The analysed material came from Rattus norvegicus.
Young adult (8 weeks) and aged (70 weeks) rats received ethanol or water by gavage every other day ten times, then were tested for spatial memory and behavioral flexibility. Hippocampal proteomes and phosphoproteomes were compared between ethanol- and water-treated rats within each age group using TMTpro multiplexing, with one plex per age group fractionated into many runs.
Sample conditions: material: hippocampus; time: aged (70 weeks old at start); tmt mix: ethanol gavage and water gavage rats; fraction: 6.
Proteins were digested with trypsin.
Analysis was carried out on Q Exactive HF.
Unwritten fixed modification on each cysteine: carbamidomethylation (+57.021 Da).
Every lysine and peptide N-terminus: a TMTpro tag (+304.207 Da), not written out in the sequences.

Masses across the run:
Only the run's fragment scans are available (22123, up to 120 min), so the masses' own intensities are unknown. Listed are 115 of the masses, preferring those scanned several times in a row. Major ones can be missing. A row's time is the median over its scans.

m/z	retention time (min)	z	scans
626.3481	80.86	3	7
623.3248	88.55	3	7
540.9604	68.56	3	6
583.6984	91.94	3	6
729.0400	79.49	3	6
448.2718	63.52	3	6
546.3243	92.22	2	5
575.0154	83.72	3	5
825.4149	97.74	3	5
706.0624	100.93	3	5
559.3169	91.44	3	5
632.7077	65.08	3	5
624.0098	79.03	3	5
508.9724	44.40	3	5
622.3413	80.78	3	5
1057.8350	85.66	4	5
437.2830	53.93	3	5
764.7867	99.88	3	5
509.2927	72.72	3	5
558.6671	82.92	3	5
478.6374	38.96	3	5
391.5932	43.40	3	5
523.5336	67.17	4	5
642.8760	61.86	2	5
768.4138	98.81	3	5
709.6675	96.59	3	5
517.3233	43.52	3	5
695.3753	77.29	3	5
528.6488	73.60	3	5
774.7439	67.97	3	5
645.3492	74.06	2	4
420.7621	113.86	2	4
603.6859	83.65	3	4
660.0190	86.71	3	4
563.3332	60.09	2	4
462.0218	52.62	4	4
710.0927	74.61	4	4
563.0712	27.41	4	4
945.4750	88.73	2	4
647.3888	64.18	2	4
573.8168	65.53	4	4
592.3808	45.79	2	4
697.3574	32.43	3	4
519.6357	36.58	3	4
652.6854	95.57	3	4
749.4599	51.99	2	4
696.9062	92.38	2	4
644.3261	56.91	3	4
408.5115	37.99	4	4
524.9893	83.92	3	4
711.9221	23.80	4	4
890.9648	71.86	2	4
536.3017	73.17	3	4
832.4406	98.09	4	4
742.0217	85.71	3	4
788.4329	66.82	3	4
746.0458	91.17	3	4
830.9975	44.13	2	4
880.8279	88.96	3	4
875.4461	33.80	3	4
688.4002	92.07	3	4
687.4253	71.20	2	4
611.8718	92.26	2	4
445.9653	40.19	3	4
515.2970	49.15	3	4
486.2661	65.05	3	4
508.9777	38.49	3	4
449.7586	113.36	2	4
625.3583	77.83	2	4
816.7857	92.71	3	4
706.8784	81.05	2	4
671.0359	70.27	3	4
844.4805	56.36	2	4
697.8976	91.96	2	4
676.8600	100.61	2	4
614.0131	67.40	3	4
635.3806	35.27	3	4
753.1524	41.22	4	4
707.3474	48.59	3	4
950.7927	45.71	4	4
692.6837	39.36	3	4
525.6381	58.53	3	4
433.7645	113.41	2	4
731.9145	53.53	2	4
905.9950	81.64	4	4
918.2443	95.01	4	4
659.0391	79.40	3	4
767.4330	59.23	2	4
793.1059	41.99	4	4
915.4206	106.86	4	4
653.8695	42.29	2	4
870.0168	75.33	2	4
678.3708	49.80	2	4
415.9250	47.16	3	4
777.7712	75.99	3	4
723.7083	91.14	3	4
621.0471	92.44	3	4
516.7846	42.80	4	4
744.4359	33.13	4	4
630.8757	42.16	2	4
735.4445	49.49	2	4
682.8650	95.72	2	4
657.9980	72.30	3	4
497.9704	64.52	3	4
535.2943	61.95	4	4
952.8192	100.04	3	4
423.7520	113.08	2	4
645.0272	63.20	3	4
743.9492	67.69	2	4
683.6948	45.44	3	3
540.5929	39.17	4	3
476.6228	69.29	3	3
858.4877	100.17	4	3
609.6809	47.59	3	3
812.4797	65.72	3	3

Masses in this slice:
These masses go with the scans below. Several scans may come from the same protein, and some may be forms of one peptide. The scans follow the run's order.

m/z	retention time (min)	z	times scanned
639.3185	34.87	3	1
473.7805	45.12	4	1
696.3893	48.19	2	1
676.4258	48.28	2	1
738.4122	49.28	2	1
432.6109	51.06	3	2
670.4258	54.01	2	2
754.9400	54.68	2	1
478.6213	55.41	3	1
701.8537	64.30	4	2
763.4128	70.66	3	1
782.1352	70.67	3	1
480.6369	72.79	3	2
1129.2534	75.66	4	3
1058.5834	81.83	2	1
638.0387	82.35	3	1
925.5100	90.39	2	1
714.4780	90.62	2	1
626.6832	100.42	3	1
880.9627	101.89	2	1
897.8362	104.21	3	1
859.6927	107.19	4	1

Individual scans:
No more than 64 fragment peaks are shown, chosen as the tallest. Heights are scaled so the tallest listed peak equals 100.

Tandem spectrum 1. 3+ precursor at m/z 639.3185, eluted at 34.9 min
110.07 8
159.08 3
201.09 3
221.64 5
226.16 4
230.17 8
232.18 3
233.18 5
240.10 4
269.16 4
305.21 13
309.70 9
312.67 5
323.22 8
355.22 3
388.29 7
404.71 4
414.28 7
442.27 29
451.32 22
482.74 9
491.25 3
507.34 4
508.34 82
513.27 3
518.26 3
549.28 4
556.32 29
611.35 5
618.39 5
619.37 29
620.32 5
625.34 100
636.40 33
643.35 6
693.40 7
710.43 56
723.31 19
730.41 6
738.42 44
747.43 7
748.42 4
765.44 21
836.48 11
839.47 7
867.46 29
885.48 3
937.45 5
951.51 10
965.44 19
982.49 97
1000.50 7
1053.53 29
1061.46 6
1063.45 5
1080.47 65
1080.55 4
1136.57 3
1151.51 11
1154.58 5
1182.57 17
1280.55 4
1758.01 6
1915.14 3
ID: HNS(ph)LEDAEQGK
Confidence in the match: 0.99
From: Potassium channel tetramerization domain containing 4 (Kctd4, D3ZXL9)
Interpreted peaks:
110.07,immonium H
201.09,internal-AE
221.64,b1²⁺
226.16,y1²⁺
305.21,intact tag
414.28,a1
442.27,b1
451.32,y1
508.34,y2
556.32,b2
618.39,y3-H2O
619.37,y3-NH3
625.34,b3-H3PO4
636.40,y3
723.31,b3
738.42,b4-H3PO4
747.43,y4-H2O
748.42,y4-NH3
765.44,y4
836.48,y5
867.46,b5-H3PO4
937.45,a5
951.51,y6
965.44,b5
982.49,b6-H3PO4
1053.53,b7-H3PO4
1063.45,b6-NH3
1080.47,b6
1080.55,y7
1151.51,b7
1182.57,b8-H3PO4
1280.55,b8

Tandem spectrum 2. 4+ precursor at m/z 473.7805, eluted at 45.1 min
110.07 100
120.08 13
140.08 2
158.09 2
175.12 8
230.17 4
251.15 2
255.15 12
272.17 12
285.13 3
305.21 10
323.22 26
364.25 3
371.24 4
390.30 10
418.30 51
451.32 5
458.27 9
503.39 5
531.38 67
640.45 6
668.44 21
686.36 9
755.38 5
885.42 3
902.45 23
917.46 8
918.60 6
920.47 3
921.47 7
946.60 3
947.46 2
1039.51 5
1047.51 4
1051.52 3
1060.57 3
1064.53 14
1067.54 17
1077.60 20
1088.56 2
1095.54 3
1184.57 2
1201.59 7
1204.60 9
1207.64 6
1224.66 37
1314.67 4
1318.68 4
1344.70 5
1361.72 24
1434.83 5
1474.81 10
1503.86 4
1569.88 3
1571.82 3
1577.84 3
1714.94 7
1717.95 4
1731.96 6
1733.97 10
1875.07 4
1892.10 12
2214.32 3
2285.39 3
ID: unidentified

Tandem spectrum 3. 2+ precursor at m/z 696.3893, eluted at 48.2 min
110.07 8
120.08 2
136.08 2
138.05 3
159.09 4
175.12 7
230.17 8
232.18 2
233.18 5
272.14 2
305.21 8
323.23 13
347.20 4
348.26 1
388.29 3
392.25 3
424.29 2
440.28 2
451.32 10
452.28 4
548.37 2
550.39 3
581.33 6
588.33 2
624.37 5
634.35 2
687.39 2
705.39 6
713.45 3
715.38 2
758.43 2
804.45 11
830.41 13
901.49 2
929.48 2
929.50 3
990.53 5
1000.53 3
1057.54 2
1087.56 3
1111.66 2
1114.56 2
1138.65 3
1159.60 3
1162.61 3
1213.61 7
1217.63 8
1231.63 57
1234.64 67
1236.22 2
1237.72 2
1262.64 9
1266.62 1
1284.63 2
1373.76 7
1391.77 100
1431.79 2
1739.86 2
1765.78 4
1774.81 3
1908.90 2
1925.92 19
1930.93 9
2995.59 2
ID: SAGNAVWLNR
Confidence in the match: 0.90
From: Tyrosine--tRNA ligase, mitochondrial (Yars2, Q5I0L3)
Interpreted peaks:
159.09,immonium W
175.12,y1
272.14,y2-NH3
305.21,intact tag
392.25,b1
588.33,y4
634.35,b4
687.39,y5
705.39,b5
758.43,y6
804.45,b6
929.50,y8
990.53,b7
1000.53,y9
1391.77,precursor

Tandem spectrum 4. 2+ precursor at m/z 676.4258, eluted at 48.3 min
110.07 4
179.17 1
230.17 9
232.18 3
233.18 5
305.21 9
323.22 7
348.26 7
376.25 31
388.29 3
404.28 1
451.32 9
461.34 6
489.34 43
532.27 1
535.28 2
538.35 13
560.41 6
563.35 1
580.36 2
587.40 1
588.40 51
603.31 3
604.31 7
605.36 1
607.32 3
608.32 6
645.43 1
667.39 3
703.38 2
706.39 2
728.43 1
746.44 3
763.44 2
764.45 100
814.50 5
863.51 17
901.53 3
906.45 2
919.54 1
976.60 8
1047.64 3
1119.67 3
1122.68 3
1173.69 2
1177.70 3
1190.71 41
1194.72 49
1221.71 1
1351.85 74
ID: AIVPESK
Confidence in the match: 0.99
From: Phospholipid phosphatase 3 (Plpp3, P97544)
Interpreted peaks:
305.21,intact tag
348.26,a1
376.25,b1
451.32,y1
461.34,a2
489.34,b2
538.35,y2
560.41,a3
588.40,b3
667.39,y3
746.44,y4-H2O
764.45,y4
814.50,b5
863.51,y5
901.53,b6
976.60,y6
1351.85,precursor

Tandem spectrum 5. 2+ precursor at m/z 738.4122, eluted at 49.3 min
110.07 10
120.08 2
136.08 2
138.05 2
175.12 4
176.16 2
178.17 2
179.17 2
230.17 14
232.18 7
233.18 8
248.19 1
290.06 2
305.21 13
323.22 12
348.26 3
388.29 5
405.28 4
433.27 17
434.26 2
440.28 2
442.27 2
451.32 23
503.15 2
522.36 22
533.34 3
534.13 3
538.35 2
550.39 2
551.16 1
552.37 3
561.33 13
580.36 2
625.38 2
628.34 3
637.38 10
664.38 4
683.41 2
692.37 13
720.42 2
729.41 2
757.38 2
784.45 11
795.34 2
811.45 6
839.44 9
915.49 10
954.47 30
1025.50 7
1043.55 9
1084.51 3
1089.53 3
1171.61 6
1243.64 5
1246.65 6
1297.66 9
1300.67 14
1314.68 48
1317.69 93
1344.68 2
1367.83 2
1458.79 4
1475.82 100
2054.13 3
ID: QQMFDAK
Confidence in the match: 0.99
From: Tubulin beta-4B chain (Tubb4b, Q6P9T8) (or a close relative)
Interpreted peaks:
120.08,immonium F
305.21,intact tag
405.28,a1
433.27,b1
451.32,y1
522.36,y2
533.34,a2
561.33,b2
637.38,y3
664.38,a3
692.37,b3
729.41,precursor-H2O²⁺
784.45,y4
811.45,a4
839.44,b4
915.49,y5
954.47,b5
1025.50,b6
1043.55,y6
1475.82,precursor

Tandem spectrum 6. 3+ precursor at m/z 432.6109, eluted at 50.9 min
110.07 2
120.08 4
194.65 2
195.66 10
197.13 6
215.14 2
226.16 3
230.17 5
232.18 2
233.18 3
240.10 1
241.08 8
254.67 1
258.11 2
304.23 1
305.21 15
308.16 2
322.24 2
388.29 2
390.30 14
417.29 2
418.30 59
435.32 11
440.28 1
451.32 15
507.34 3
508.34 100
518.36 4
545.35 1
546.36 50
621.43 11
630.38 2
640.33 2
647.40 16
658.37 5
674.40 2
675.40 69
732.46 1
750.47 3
ID: LGAELGK
Confidence in the match: 0.99
From: Phosphoribosyl pyrophosphate synthase-associated protein 1 (Prpsap1, Q63468)
Interpreted peaks:
226.16,y1²⁺
240.10,internal-GAE-H2O
254.67,y2²⁺
258.11,internal-GAE
305.21,intact tag
390.30,a1
418.30,b1
451.32,y1
508.34,y2
518.36,a3
546.36,b3
621.43,y3
647.40,a4
675.40,b4
732.46,y4-H2O
750.47,y4

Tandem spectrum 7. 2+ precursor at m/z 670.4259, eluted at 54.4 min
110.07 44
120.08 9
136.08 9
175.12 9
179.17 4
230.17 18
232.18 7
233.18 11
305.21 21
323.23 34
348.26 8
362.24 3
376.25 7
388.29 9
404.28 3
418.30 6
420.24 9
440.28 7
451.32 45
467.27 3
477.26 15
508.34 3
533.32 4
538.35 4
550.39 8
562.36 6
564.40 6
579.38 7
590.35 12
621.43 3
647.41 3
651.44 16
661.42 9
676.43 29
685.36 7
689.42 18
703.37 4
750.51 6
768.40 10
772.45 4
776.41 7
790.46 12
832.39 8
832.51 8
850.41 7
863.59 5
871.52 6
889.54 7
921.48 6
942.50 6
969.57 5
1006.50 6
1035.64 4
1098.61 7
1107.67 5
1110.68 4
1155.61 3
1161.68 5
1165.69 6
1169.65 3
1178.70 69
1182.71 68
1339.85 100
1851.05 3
ID: GDLVTVK
Confidence in the match: 0.99
From: Regulator of G-protein signaling 6 (Rgs6, A0A8I6G3X7)
Interpreted peaks:
305.21,intact tag
362.24,b1
451.32,y1
477.26,b2
550.39,y2
562.36,a3
590.35,b3
651.44,y3
661.42,precursor-H2O²⁺
689.42,b4
750.51,y4
772.45,b5-H2O
790.46,b5
863.59,y5
871.52,b6-H2O
889.54,b6
1339.85,precursor

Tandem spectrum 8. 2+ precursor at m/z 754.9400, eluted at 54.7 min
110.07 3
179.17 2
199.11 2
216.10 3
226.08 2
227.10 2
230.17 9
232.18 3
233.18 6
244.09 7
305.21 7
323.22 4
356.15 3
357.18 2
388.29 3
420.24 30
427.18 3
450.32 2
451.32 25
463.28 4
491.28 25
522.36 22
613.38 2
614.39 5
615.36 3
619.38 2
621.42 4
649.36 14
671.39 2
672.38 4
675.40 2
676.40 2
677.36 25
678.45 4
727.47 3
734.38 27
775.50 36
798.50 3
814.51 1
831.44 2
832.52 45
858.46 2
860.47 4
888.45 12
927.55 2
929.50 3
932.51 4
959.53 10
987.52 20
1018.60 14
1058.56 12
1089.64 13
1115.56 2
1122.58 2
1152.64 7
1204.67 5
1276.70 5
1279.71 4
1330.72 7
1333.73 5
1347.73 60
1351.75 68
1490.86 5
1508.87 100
ID: DAWGPGVAK
Confidence in the match: 0.99
From: Transferrin receptor protein 1 (Tfrc, Q99376)
Interpreted peaks:
305.21,intact tag
420.24,b1
451.32,y1
463.28,a2
491.28,b2
522.36,y2
621.42,y3
649.36,a3
677.36,b3
678.45,y4
734.38,b4
775.50,y5
831.44,b5
832.52,y6
888.45,b6
959.53,a7
987.52,b7
1018.60,y7
1058.56,b8
1089.64,y8
1508.87,precursor

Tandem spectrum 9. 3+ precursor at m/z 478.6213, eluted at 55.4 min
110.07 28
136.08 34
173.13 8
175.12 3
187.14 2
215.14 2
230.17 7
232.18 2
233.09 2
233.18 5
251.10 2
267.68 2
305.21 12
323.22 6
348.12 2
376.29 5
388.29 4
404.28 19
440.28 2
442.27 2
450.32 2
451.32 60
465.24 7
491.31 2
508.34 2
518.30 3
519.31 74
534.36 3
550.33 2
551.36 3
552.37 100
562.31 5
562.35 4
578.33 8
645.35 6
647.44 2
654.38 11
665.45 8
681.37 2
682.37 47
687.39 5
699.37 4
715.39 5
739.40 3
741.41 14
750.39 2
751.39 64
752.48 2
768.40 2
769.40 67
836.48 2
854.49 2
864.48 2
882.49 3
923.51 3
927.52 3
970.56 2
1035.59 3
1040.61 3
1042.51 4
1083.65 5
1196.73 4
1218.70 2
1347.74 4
ID: VDYSITK
Confidence in the match: 0.99
From: Transformer 2 alpha (Tra2a, A0A8J8Y9E0)
Interpreted peaks:
136.08,immonium Y
187.14,internal-IT-CO
215.14,internal-IT
233.09,internal-YS-H2O
251.10,internal-YS
267.68,y2-H2O²⁺
305.21,intact tag
376.29,a1
404.28,b1
451.32,y1
491.31,a2
519.31,b2
534.36,y2-H2O
552.37,y2
647.44,y3-H2O
654.38,a3
665.45,y3
682.37,b3
741.41,a4
751.39,b4-H2O
752.48,y4
769.40,b4
854.49,a5
864.48,b5-H2O
882.49,b5

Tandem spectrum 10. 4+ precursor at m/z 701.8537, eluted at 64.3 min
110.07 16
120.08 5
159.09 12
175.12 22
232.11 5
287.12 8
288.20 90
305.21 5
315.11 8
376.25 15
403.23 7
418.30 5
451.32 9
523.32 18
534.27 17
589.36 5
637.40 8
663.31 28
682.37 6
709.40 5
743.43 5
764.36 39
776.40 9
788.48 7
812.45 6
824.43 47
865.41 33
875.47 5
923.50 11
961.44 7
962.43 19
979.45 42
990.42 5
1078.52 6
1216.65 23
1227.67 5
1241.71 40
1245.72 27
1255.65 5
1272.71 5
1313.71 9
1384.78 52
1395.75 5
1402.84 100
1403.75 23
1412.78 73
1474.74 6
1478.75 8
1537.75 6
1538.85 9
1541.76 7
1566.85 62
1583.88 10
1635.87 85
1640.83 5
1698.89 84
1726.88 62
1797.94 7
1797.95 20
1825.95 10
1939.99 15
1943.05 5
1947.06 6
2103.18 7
ID: AFWDVHRPVPGCVNTTEMDIR
Confidence in the match: 0.99
From: Regulator of G-protein signaling 6 (Rgs6, A0A8I6G3X7)
Interpreted peaks:
110.07,immonium H
120.08,immonium F
159.09,immonium W
175.12,y1
288.20,y2
305.21,intact tag
315.11,internal-PGC
376.25,b1
403.23,y3
523.32,b2
534.27,y4
663.31,y5
709.40,b3
764.36,y6
824.43,b4
865.41,y7
923.50,b5
961.44,y8-H2O
962.43,y8-NH3
979.45,y8
1078.52,y9
1216.65,b7
1313.71,b8
1384.78,a9
1395.75,b9-NH3
1412.78,b9
1538.85,a11
1566.85,b11
1698.89,a12
1726.88,b12
1797.95,a13
1825.95,b13
1939.99,b14

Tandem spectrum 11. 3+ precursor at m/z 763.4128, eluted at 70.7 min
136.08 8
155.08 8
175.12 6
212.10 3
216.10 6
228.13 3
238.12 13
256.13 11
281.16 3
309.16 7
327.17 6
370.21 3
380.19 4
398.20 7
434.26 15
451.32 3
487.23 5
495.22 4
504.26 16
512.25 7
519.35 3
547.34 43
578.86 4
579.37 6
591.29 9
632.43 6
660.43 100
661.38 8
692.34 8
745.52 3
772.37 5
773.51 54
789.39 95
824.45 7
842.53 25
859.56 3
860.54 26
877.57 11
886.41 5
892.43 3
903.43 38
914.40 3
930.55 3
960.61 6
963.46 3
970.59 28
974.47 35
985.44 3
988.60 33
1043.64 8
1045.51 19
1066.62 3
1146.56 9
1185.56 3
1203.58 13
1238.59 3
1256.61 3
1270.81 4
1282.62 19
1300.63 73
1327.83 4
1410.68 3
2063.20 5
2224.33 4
ID: ELLLSQPGTAANPTSPMTR
Confidence in the match: 0.99
From: Synaptosomal-associated protein 47 (Snap47, Q6P6S0)
Interpreted peaks:
155.08,internal-PG
175.12,y1
212.10,internal-NP
216.10,internal-SQ
238.12,internal-PGT-H2O
256.13,internal-PGT
327.17,internal-PGTA
398.20,internal-PGTAA
434.26,b1
487.23,y4-NH3
504.26,y4
512.25,internal-PGTAAN
519.35,a2
547.34,b2
591.29,y5
632.43,a3
660.43,b3
692.34,y6
745.52,a4
772.37,y7-NH3
773.51,b4
789.39,y7
842.53,b5-H2O
860.54,b5
886.41,y8-NH3
903.43,y8
960.61,a6
970.59,b6-H2O
974.47,y9
988.60,b6
1045.51,y10
1146.56,y11
1185.56,y12-H2O
1203.58,y12
1282.62,y13-H2O
1300.63,y13
1410.68,y14-H2O

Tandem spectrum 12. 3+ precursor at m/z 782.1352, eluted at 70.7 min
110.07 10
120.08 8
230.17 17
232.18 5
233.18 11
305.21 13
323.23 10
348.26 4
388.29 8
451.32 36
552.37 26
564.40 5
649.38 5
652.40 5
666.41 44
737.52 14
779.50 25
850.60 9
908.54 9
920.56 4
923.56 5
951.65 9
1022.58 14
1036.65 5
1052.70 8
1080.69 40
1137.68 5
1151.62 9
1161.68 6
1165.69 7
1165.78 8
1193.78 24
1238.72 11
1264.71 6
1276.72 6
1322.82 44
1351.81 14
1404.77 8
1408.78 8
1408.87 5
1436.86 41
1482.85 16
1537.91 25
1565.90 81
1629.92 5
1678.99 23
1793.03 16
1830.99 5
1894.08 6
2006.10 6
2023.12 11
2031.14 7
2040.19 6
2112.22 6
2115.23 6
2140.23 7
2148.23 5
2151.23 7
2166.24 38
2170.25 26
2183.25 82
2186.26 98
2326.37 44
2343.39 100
ID: KLTELENELNTK
Confidence in the match: 0.99
From: Afadin (Afdn, O35889)
Interpreted peaks:
305.21,intact tag
451.32,y1
552.37,y2
649.38,y3-NH3
666.41,y3
737.52,b1
779.50,y4
850.60,b2
908.54,y5
951.65,b3
1022.58,y6
1052.70,a4
1080.69,b4
1151.62,y7
1165.78,a5
1193.78,b5
1264.71,y8
1322.82,b6
1408.87,a7
1436.86,b7
1537.91,a8
1565.90,b8
1678.99,b9
1793.03,b10
1894.08,b11

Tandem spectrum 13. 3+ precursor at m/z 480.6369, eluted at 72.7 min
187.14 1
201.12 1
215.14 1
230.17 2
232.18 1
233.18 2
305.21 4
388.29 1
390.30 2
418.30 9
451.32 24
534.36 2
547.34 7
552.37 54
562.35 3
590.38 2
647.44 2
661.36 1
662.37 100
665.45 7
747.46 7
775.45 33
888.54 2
ID: IEDIITK
Confidence in the match: 0.80
Could also be: IEDLITK, 0.10; LEDLLTK, 0.10
The I/L forms fit the peaks equally well.
From: Regulator of G-protein signaling 6 (Rgs6, A0A8I6G3X7)
Interpreted peaks for the leading candidate:
187.14,internal-IT-CO
215.14,internal-IT
305.21,intact tag
390.30,a1
418.30,b1
451.32,y1
534.36,y2-H2O
547.34,b2
552.37,y2
647.44,y3-H2O
662.37,b3
665.45,y3
747.46,a4
775.45,b4
888.54,b5

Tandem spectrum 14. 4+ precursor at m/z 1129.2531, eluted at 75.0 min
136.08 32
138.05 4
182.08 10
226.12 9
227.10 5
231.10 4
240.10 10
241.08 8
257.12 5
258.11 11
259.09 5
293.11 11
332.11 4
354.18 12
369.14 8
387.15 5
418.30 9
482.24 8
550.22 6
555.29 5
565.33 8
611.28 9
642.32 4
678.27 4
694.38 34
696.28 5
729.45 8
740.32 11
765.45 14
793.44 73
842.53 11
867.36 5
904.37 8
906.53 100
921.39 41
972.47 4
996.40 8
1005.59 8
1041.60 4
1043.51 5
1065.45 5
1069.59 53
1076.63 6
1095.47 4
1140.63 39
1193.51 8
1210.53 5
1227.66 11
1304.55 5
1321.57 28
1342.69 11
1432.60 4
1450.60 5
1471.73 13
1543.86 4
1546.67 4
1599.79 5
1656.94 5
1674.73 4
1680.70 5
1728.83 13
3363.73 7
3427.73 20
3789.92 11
ID: LM(ox)EVLYASDEQEGQTEEPEVEEQTHDQQPQQQEEY
Confidence in the match: 0.90
From: Microtubule-associated protein RP/EB family member 2 (Mapre2, Q3B8Q0)
Interpreted peaks:
136.08,immonium Y
182.08,y1
226.12,internal-QP
227.10,internal-EP
231.10,internal-TE
240.10,internal-EQ-H2O
241.08,internal-EE-H2O
257.12,internal-QQ
258.11,internal-EQ
259.09,internal-EE
293.11,y2-H2O
332.11,internal-SDE
354.18,internal-QQP
369.14,internal-EQE-H2O
387.15,internal-EQE
418.30,b1
482.24,internal-QQPQ
550.22,y4-H2O
565.33,b2
611.28,internal-PQQQE
678.27,y5-H2O
694.38,b3
696.28,y5
729.45,b4-CH4SO
740.32,internal-PQQQEE
765.45,a4
793.44,b4
842.53,b5-CH4SO
904.37,y7-NH3
906.53,b5
921.39,y7
1005.59,b6-CH4SO
1041.60,a6
1069.59,b6
1076.63,b7-CH4SO
1140.63,b7
1227.66,b8
1342.69,b9
1471.73,b10
1599.79,b11
1728.83,b12

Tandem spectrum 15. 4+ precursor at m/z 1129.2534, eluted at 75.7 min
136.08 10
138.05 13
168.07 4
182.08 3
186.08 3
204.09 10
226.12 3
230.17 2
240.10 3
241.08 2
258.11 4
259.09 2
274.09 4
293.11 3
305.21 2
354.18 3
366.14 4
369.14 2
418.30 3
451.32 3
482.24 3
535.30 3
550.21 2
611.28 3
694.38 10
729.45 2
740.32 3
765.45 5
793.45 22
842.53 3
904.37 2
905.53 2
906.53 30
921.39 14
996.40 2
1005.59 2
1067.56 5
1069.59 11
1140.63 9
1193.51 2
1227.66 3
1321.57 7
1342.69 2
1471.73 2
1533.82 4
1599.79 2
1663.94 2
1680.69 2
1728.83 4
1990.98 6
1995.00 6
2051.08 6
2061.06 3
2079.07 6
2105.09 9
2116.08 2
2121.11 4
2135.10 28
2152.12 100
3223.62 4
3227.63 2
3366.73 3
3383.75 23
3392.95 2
The same precursor as scan 14. Recurring here: that scan's b7, b8, b9, b10, b11, b12, y1 and y7.
ID: LM(ox)EVLYASDEQEGQTEEPEVEEQTHDQQPQQQEEY
Confidence in the match: 0.90
From: Microtubule-associated protein RP/EB family member 2 (Mapre2, Q3B8Q0)
Interpreted peaks:
136.08,immonium Y
182.08,y1
293.11,y2-H2O
305.21,intact tag
354.18,internal-QQP
418.30,b1
482.24,internal-QQPQ
550.21,y4-H2O
611.28,internal-PQQQE
694.38,b3
729.45,b4-CH4SO
740.32,internal-PQQQEE
765.45,a4
793.45,b4
842.53,b5-CH4SO
904.37,y7-NH3
906.53,b5
921.39,y7
1005.59,b6-CH4SO
1069.59,b6
1140.63,b7
1227.66,b8
1342.69,b9
1471.73,b10
1599.79,b11
1728.83,b12

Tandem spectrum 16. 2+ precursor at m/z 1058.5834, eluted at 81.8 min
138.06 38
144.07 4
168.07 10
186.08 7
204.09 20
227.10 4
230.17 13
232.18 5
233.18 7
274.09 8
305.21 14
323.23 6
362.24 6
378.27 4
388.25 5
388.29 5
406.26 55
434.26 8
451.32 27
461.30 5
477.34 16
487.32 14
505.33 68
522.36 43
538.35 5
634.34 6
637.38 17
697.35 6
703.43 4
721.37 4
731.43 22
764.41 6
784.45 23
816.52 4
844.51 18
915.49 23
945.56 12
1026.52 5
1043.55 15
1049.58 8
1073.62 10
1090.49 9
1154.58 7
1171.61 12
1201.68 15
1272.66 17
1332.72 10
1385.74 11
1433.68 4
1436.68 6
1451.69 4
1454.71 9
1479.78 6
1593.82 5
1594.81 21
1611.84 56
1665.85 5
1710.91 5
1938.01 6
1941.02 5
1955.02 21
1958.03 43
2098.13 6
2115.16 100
Against scan 5, this peptide measures about 640.34 Da heavier. The peaks in common include that scan's y1, y2, y3, y4, y5 and y6. Moved by the same mass: that scan's b1 to 1073.62 (b7 here), b2 to 1201.68 (b8 here), b3 to 1332.72 (b9 here), b4 to 1479.78 (b10 here), b5 to 1594.81 (b11 here).
ID: TVPELTQQMFDAK
Confidence in the match: 0.99
From: Tubulin beta-4B chain (Tubb4b, Q6P9T8) (or a close relative)
Interpreted peaks:
227.10,internal-PE
305.21,intact tag
378.27,a1
406.26,b1
451.32,y1
477.34,a2
487.32,b2-H2O
505.33,b2
522.36,y2
637.38,y3
697.35,internal-PELTQQ
703.43,a4
731.43,b4
784.45,y4
816.52,a5
844.51,b5
915.49,y5
945.56,b6
1026.52,y6-NH3
1043.55,y6
1049.58,precursor-H2O²⁺
1073.62,b7
1154.58,y7-NH3
1171.61,y7
1201.68,b8
1272.66,y8
1332.72,b9
1385.74,y9
1479.78,b10
1593.82,y11-H2O
1594.81,b11
1611.84,y11
1665.85,b12
1710.91,y12

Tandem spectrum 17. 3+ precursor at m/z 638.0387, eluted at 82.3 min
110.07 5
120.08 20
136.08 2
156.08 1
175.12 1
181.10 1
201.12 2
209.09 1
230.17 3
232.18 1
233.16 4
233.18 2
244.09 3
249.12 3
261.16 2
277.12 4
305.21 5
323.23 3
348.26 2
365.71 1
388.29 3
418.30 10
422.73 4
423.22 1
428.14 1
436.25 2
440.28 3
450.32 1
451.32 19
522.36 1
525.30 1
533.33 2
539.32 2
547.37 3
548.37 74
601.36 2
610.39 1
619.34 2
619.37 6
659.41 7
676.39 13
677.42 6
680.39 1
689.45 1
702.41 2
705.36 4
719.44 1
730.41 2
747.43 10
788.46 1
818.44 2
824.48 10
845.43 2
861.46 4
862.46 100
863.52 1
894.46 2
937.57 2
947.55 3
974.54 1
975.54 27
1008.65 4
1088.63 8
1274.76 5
ID: LSNGADILFEPK
Confidence in the match: 0.99
From: Janus kinase and microtubule-interacting protein 1 (Jakmip1, Q3SWS9)
Interpreted peaks:
120.08,immonium F
233.16,internal-LF-CO
244.09,internal-GAD
249.12,internal-FE-CO
261.16,internal-LF
277.12,internal-FE
305.21,intact tag
418.30,b1
451.32,y1
548.37,y2
601.36,b3-H2O
619.37,b3
659.41,y3-H2O
676.39,b4
677.42,y3
719.44,a5
730.41,b5-NH3
747.43,b5
824.48,y4
845.43,b6-NH3
862.46,b6
937.57,y5
947.55,a7
975.54,b7
1088.63,b8

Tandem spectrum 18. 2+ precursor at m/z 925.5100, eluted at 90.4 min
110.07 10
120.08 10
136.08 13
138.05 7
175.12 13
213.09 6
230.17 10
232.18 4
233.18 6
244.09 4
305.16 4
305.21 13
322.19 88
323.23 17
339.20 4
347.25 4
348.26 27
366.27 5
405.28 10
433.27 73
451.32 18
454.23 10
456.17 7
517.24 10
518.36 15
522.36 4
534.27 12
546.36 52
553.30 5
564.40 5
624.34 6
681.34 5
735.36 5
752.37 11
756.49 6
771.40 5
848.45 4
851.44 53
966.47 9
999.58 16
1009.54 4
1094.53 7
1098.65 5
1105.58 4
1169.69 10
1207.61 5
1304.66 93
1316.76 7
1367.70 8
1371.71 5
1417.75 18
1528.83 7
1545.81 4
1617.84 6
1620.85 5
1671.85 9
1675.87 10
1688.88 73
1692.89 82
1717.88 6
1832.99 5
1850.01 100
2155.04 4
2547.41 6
ID: QIPLQDVAFPDFR
Confidence in the match: 0.99
From: Slit homolog 1 protein (Slit1, O88279)
Interpreted peaks:
120.08,immonium F
175.12,y1
213.09,internal-PD
244.09,internal-QD
305.16,y2-NH3
305.21,intact tag
322.19,y2
339.20,internal-PLQ
405.28,a1
433.27,b1
454.23,internal-PLQD
517.24,y4-NH3
518.36,a2
534.27,y4
546.36,b2
553.30,internal-PLQDV
624.34,internal-PLQDVA
681.34,y5
752.37,y6
756.49,b4
851.44,y7
966.47,y8
999.58,b6
1094.53,y9
1098.65,b7
1169.69,b8
1207.61,y10
1304.66,y11
1316.76,b9
1417.75,y12
1528.83,b11
1850.01,precursor

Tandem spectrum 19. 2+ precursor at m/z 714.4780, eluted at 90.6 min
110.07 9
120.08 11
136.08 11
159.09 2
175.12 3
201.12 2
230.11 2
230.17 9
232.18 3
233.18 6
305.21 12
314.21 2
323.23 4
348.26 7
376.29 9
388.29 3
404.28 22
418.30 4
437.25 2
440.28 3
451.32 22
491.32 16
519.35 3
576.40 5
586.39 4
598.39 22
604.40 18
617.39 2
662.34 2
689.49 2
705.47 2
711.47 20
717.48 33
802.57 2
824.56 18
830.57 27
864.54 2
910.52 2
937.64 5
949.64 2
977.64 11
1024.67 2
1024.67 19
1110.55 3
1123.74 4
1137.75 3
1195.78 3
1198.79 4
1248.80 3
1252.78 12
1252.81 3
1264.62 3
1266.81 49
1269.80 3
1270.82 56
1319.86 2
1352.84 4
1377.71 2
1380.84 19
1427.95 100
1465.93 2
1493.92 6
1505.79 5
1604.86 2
ID: VSILLFK
Confidence in the match: 0.99
From: Phospholipase D2 (Pld2, P70498)
Interpreted peaks:
120.08,immonium F
201.12,internal-SI
305.21,intact tag
314.21,internal-SIL
376.29,a1
404.28,b1
451.32,y1
491.32,b2
576.40,a3
586.39,b3-H2O
598.39,y2
604.40,b3
689.49,a4
705.47,precursor-H2O²⁺
711.47,y3
717.48,b4
802.57,a5
824.56,y4
830.57,b5
937.64,y5
949.64,a6
977.64,b6
1024.67,y6
1427.95,precursor

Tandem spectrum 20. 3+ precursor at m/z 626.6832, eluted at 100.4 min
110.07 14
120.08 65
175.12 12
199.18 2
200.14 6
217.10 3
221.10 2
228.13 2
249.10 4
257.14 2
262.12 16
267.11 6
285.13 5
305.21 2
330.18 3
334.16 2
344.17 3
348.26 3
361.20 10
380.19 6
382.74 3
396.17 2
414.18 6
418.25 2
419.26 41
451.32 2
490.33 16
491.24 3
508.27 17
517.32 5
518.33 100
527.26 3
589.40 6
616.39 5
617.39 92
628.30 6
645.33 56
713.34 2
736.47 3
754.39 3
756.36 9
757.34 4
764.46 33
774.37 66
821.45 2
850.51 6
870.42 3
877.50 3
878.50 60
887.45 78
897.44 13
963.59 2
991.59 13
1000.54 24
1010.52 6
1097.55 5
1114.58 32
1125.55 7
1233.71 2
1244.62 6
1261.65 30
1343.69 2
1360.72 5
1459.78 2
ID: NVVFNIIEHFWR
Confidence in the match: 0.99
From: Synaptosomal-associated protein 47 (Snap47, Q6P6S0)
Interpreted peaks:
110.07,immonium H
120.08,immonium F
175.12,y1
200.14,internal-NI-CO
228.13,internal-NI
249.10,internal-EH-H2O
257.14,internal-HF-CO
262.12,internal-FN
267.11,internal-EH
285.13,internal-HF
305.21,intact tag
334.16,internal-FW
344.17,y2-NH3
361.20,y2
380.19,internal-IEH
396.17,internal-EHF-H2O
414.18,internal-EHF
419.26,b1
490.33,a2
491.24,y3-NH3
508.27,y3
518.33,b2
527.26,internal-IEHF
589.40,a3
617.39,b3
628.30,y4-NH3
645.33,y4
736.47,a4
756.36,y5-H2O
757.34,y5-NH3
764.46,b4
774.37,y5
850.51,a5
870.42,y6-NH3
878.50,b5
887.45,y6
963.59,a6
991.59,b6
1000.54,y7
1097.55,y8-NH3
1114.58,y8
1233.71,b8
1244.62,y9-NH3
1261.65,y9
1343.69,y10-NH3
1360.72,y10
1459.78,y11

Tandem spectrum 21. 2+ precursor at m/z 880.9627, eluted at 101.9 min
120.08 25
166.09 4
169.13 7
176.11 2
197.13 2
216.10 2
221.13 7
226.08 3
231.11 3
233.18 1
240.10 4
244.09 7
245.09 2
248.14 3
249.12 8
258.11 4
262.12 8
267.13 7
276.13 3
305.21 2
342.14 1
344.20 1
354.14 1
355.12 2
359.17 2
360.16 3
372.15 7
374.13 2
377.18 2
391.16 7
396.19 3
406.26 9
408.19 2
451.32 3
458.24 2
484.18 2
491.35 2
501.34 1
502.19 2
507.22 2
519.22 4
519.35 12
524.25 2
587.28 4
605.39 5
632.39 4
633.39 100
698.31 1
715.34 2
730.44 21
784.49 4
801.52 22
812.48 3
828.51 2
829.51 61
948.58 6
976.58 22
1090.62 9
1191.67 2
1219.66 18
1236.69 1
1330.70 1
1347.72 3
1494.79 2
ID: TLNPVFNEQFTF
Confidence in the match: 0.99
From: Synaptotagmin-1 (Syt1, P21707)
Interpreted peaks:
120.08,immonium F
166.09,y1
169.13,internal-PV-CO
197.13,internal-PV
216.10,internal-NE-CO
226.08,internal-NE-H2O
240.10,internal-EQ-H2O
244.09,internal-NE
248.14,internal-QF-CO
249.12,y2-H2O
258.11,internal-EQ
262.12,internal-FN
267.13,y2
276.13,internal-QF
305.21,intact tag
344.20,internal-PVF
354.14,internal-NEQ-H2O
359.17,internal-QFT-H2O
372.15,internal-NEQ
377.18,internal-QFT
391.16,internal-FNE
396.19,y3-H2O
406.26,b1
458.24,internal-NPVF
491.35,a2
501.34,b2-H2O
519.22,internal-FNEQ
519.35,b2
524.25,y4-H2O
587.28,internal-PVFNE
605.39,a3
633.39,b3
715.34,internal-PVFNEQ
730.44,b4
801.52,a5
812.48,b5-NH3
829.51,b5
948.58,a6
976.58,b6
1090.62,b7
1191.67,a8
1219.66,b8
1330.70,b9-NH3
1347.72,b9
1494.79,b10

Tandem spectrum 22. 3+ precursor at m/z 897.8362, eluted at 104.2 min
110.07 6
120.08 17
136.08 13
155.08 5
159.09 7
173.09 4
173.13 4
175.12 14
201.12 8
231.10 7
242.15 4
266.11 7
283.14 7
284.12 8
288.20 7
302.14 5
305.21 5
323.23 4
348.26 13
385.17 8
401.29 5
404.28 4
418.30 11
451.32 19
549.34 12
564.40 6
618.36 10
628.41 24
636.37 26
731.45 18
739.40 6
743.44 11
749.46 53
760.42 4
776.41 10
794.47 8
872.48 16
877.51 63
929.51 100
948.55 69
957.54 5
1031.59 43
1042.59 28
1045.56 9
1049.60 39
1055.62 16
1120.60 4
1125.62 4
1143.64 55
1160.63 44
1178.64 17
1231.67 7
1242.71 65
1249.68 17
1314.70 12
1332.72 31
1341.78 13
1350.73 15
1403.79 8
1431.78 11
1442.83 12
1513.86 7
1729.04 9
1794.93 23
ID: LMSLQATEATVVTLGEDNLILR
Confidence in the match: 0.99
From: Copper-transporting ATPase 2 (Atp7b, Q64535)
Interpreted peaks:
155.08,internal-AT-H2O
173.09,internal-AT
173.13,internal-SL-CO
175.12,y1
201.12,internal-SL
231.10,internal-TE
242.15,internal-LQ
284.12,internal-ATE-H2O
288.20,y2
302.14,internal-ATE
305.21,intact tag
401.29,y3
418.30,b1
549.34,b2
618.36,b3-H2O
628.41,y5
636.37,b3
731.45,b4-H2O
743.44,y6
749.46,b4
872.48,y7
877.51,b5
929.51,y8
948.55,b6
1031.59,b7-H2O
1042.59,y9
1049.60,b7
1125.62,y10-H2O
1143.64,y10
1160.63,b8-H2O
1178.64,b8
1231.67,b9-H2O
1242.71,y11
1249.68,b9
1332.72,b10-H2O
1341.78,y12
1350.73,b10
1431.78,b11-H2O
1442.83,y13
1513.86,y14

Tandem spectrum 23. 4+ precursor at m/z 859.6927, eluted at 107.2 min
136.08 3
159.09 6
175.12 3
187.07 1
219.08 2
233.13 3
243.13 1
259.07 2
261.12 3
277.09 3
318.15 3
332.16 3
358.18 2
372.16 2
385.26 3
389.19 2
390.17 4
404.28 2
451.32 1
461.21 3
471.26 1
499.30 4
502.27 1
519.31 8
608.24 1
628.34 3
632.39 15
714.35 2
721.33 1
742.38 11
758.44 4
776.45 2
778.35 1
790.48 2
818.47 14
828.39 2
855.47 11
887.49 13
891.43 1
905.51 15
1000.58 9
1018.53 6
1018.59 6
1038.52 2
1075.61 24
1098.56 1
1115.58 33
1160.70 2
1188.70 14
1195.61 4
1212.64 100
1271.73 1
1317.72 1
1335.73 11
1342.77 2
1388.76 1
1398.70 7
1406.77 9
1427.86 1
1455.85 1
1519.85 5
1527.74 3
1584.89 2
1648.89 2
ID: VDIWSLGIM(ox)AIEM(ox)IEGEPPYLNENPLR
Confidence in the match: 0.99
From: Serine/threonine-protein kinase PAK 1 (Pak1, P35465)
Interpreted peaks:
136.08,immonium Y
159.09,immonium W
175.12,y1
187.07,internal-EG
219.08,internal-M(ox)A
243.13,internal-IE
259.07,internal-EM(ox)-H2O
261.12,internal-IM(ox)
277.09,internal-EM(ox)
318.15,internal-GIM(ox)
332.16,internal-IM(ox)A
358.18,internal-PPY
372.16,internal-IEM(ox)-H2O
385.26,y3
389.19,internal-GIM(ox)A
390.17,internal-IEM(ox)
404.28,b1
461.21,internal-M(ox)AIE
471.26,internal-PPYL
499.30,y4
519.31,b2
628.34,y5
632.39,b3
714.35,internal-PPYLNE
742.38,y6
790.48,a4
818.47,b4
855.47,y7
887.49,b5-H2O
905.51,b5
1000.58,b6-H2O
1018.53,y8
1018.59,b6
1075.61,b7
1098.56,y9-NH3
1115.58,y9
1160.70,a8
1188.70,b8
1195.61,y10-NH3
1212.64,y10
1271.73,b9-CH4SO
1317.72,b9-H2O
1335.73,b9
1342.77,b10-CH4SO
1388.76,b10-H2O
1398.70,y12
1406.77,b10
1455.85,b11-CH4SO
1519.85,b11
1527.74,y13
1584.89,b12-CH4SO
1648.89,b12

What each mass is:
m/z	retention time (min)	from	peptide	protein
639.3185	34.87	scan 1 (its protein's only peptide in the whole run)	HNS(ph)LEDAEQGK	Kctd4 (rests on one peptide)
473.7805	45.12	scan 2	not assigned	-
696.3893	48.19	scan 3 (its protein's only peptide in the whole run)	SAGNAVWLNR	Yars2 (rests on one peptide)
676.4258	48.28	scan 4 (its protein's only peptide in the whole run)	AIVPESK	Plpp3 (rests on one peptide)
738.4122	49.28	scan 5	QQMFDAK	Tubb4b (or a close relative)
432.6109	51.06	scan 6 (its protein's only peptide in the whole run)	LGAELGK	Prpsap1 (rests on one peptide)
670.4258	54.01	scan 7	GDLVTVK	Rgs6
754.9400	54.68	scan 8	DAWGPGVAK	Tfrc
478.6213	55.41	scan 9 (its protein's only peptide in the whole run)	VDYSITK	Tra2a (rests on one peptide)
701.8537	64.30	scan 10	AFWDVHRPVPGCVNTTEMDIR	Rgs6
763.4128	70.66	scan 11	ELLLSQPGTAANPTSPMTR	Snap47
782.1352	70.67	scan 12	KLTELENELNTK	Afdn
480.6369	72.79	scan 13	IEDIITK (I or L uncertain)	Rgs6
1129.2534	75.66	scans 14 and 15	LM(ox)EVLYASDEQEGQTEEPEVEEQTHDQQPQQQEEY	Mapre2
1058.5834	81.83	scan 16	TVPELTQQMFDAK	Tubb4b (or a close relative)
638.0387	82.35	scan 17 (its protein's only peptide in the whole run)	LSNGADILFEPK	Jakmip1 (rests on one peptide)
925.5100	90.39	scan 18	QIPLQDVAFPDFR	Slit1
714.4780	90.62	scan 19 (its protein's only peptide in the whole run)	VSILLFK	Pld2 (rests on one peptide)
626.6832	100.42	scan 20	NVVFNIIEHFWR	Snap47
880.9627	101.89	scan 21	TLNPVFNEQFTF	Syt1
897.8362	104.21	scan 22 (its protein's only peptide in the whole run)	LMSLQATEATVVTLGEDNLILR	Atp7b (rests on one peptide)
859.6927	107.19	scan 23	VDIWSLGIM(ox)AIEM(ox)IEGEPPYLNENPLR	Pak1

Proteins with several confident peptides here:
- Scans 5 and 16: 2 peptides of Tubulin beta-4B chain (Tubb4b, Q6P9T8). These scans cover residues 285-297 of its 445 residues. Each could also come from a close relative.
- Scans 7, 10 and 13: 3 peptides of Regulator of G-protein signaling 6 (Rgs6, A0A8I6G3X7). These scans cover residues 29-35, 198-218 and 543-549 of its 552 residues.
- Scans 11 and 20: 2 peptides of Synaptosomal-associated protein 47 (Snap47, Q6P6S0). These scans cover residues 88-118 of its 419 residues.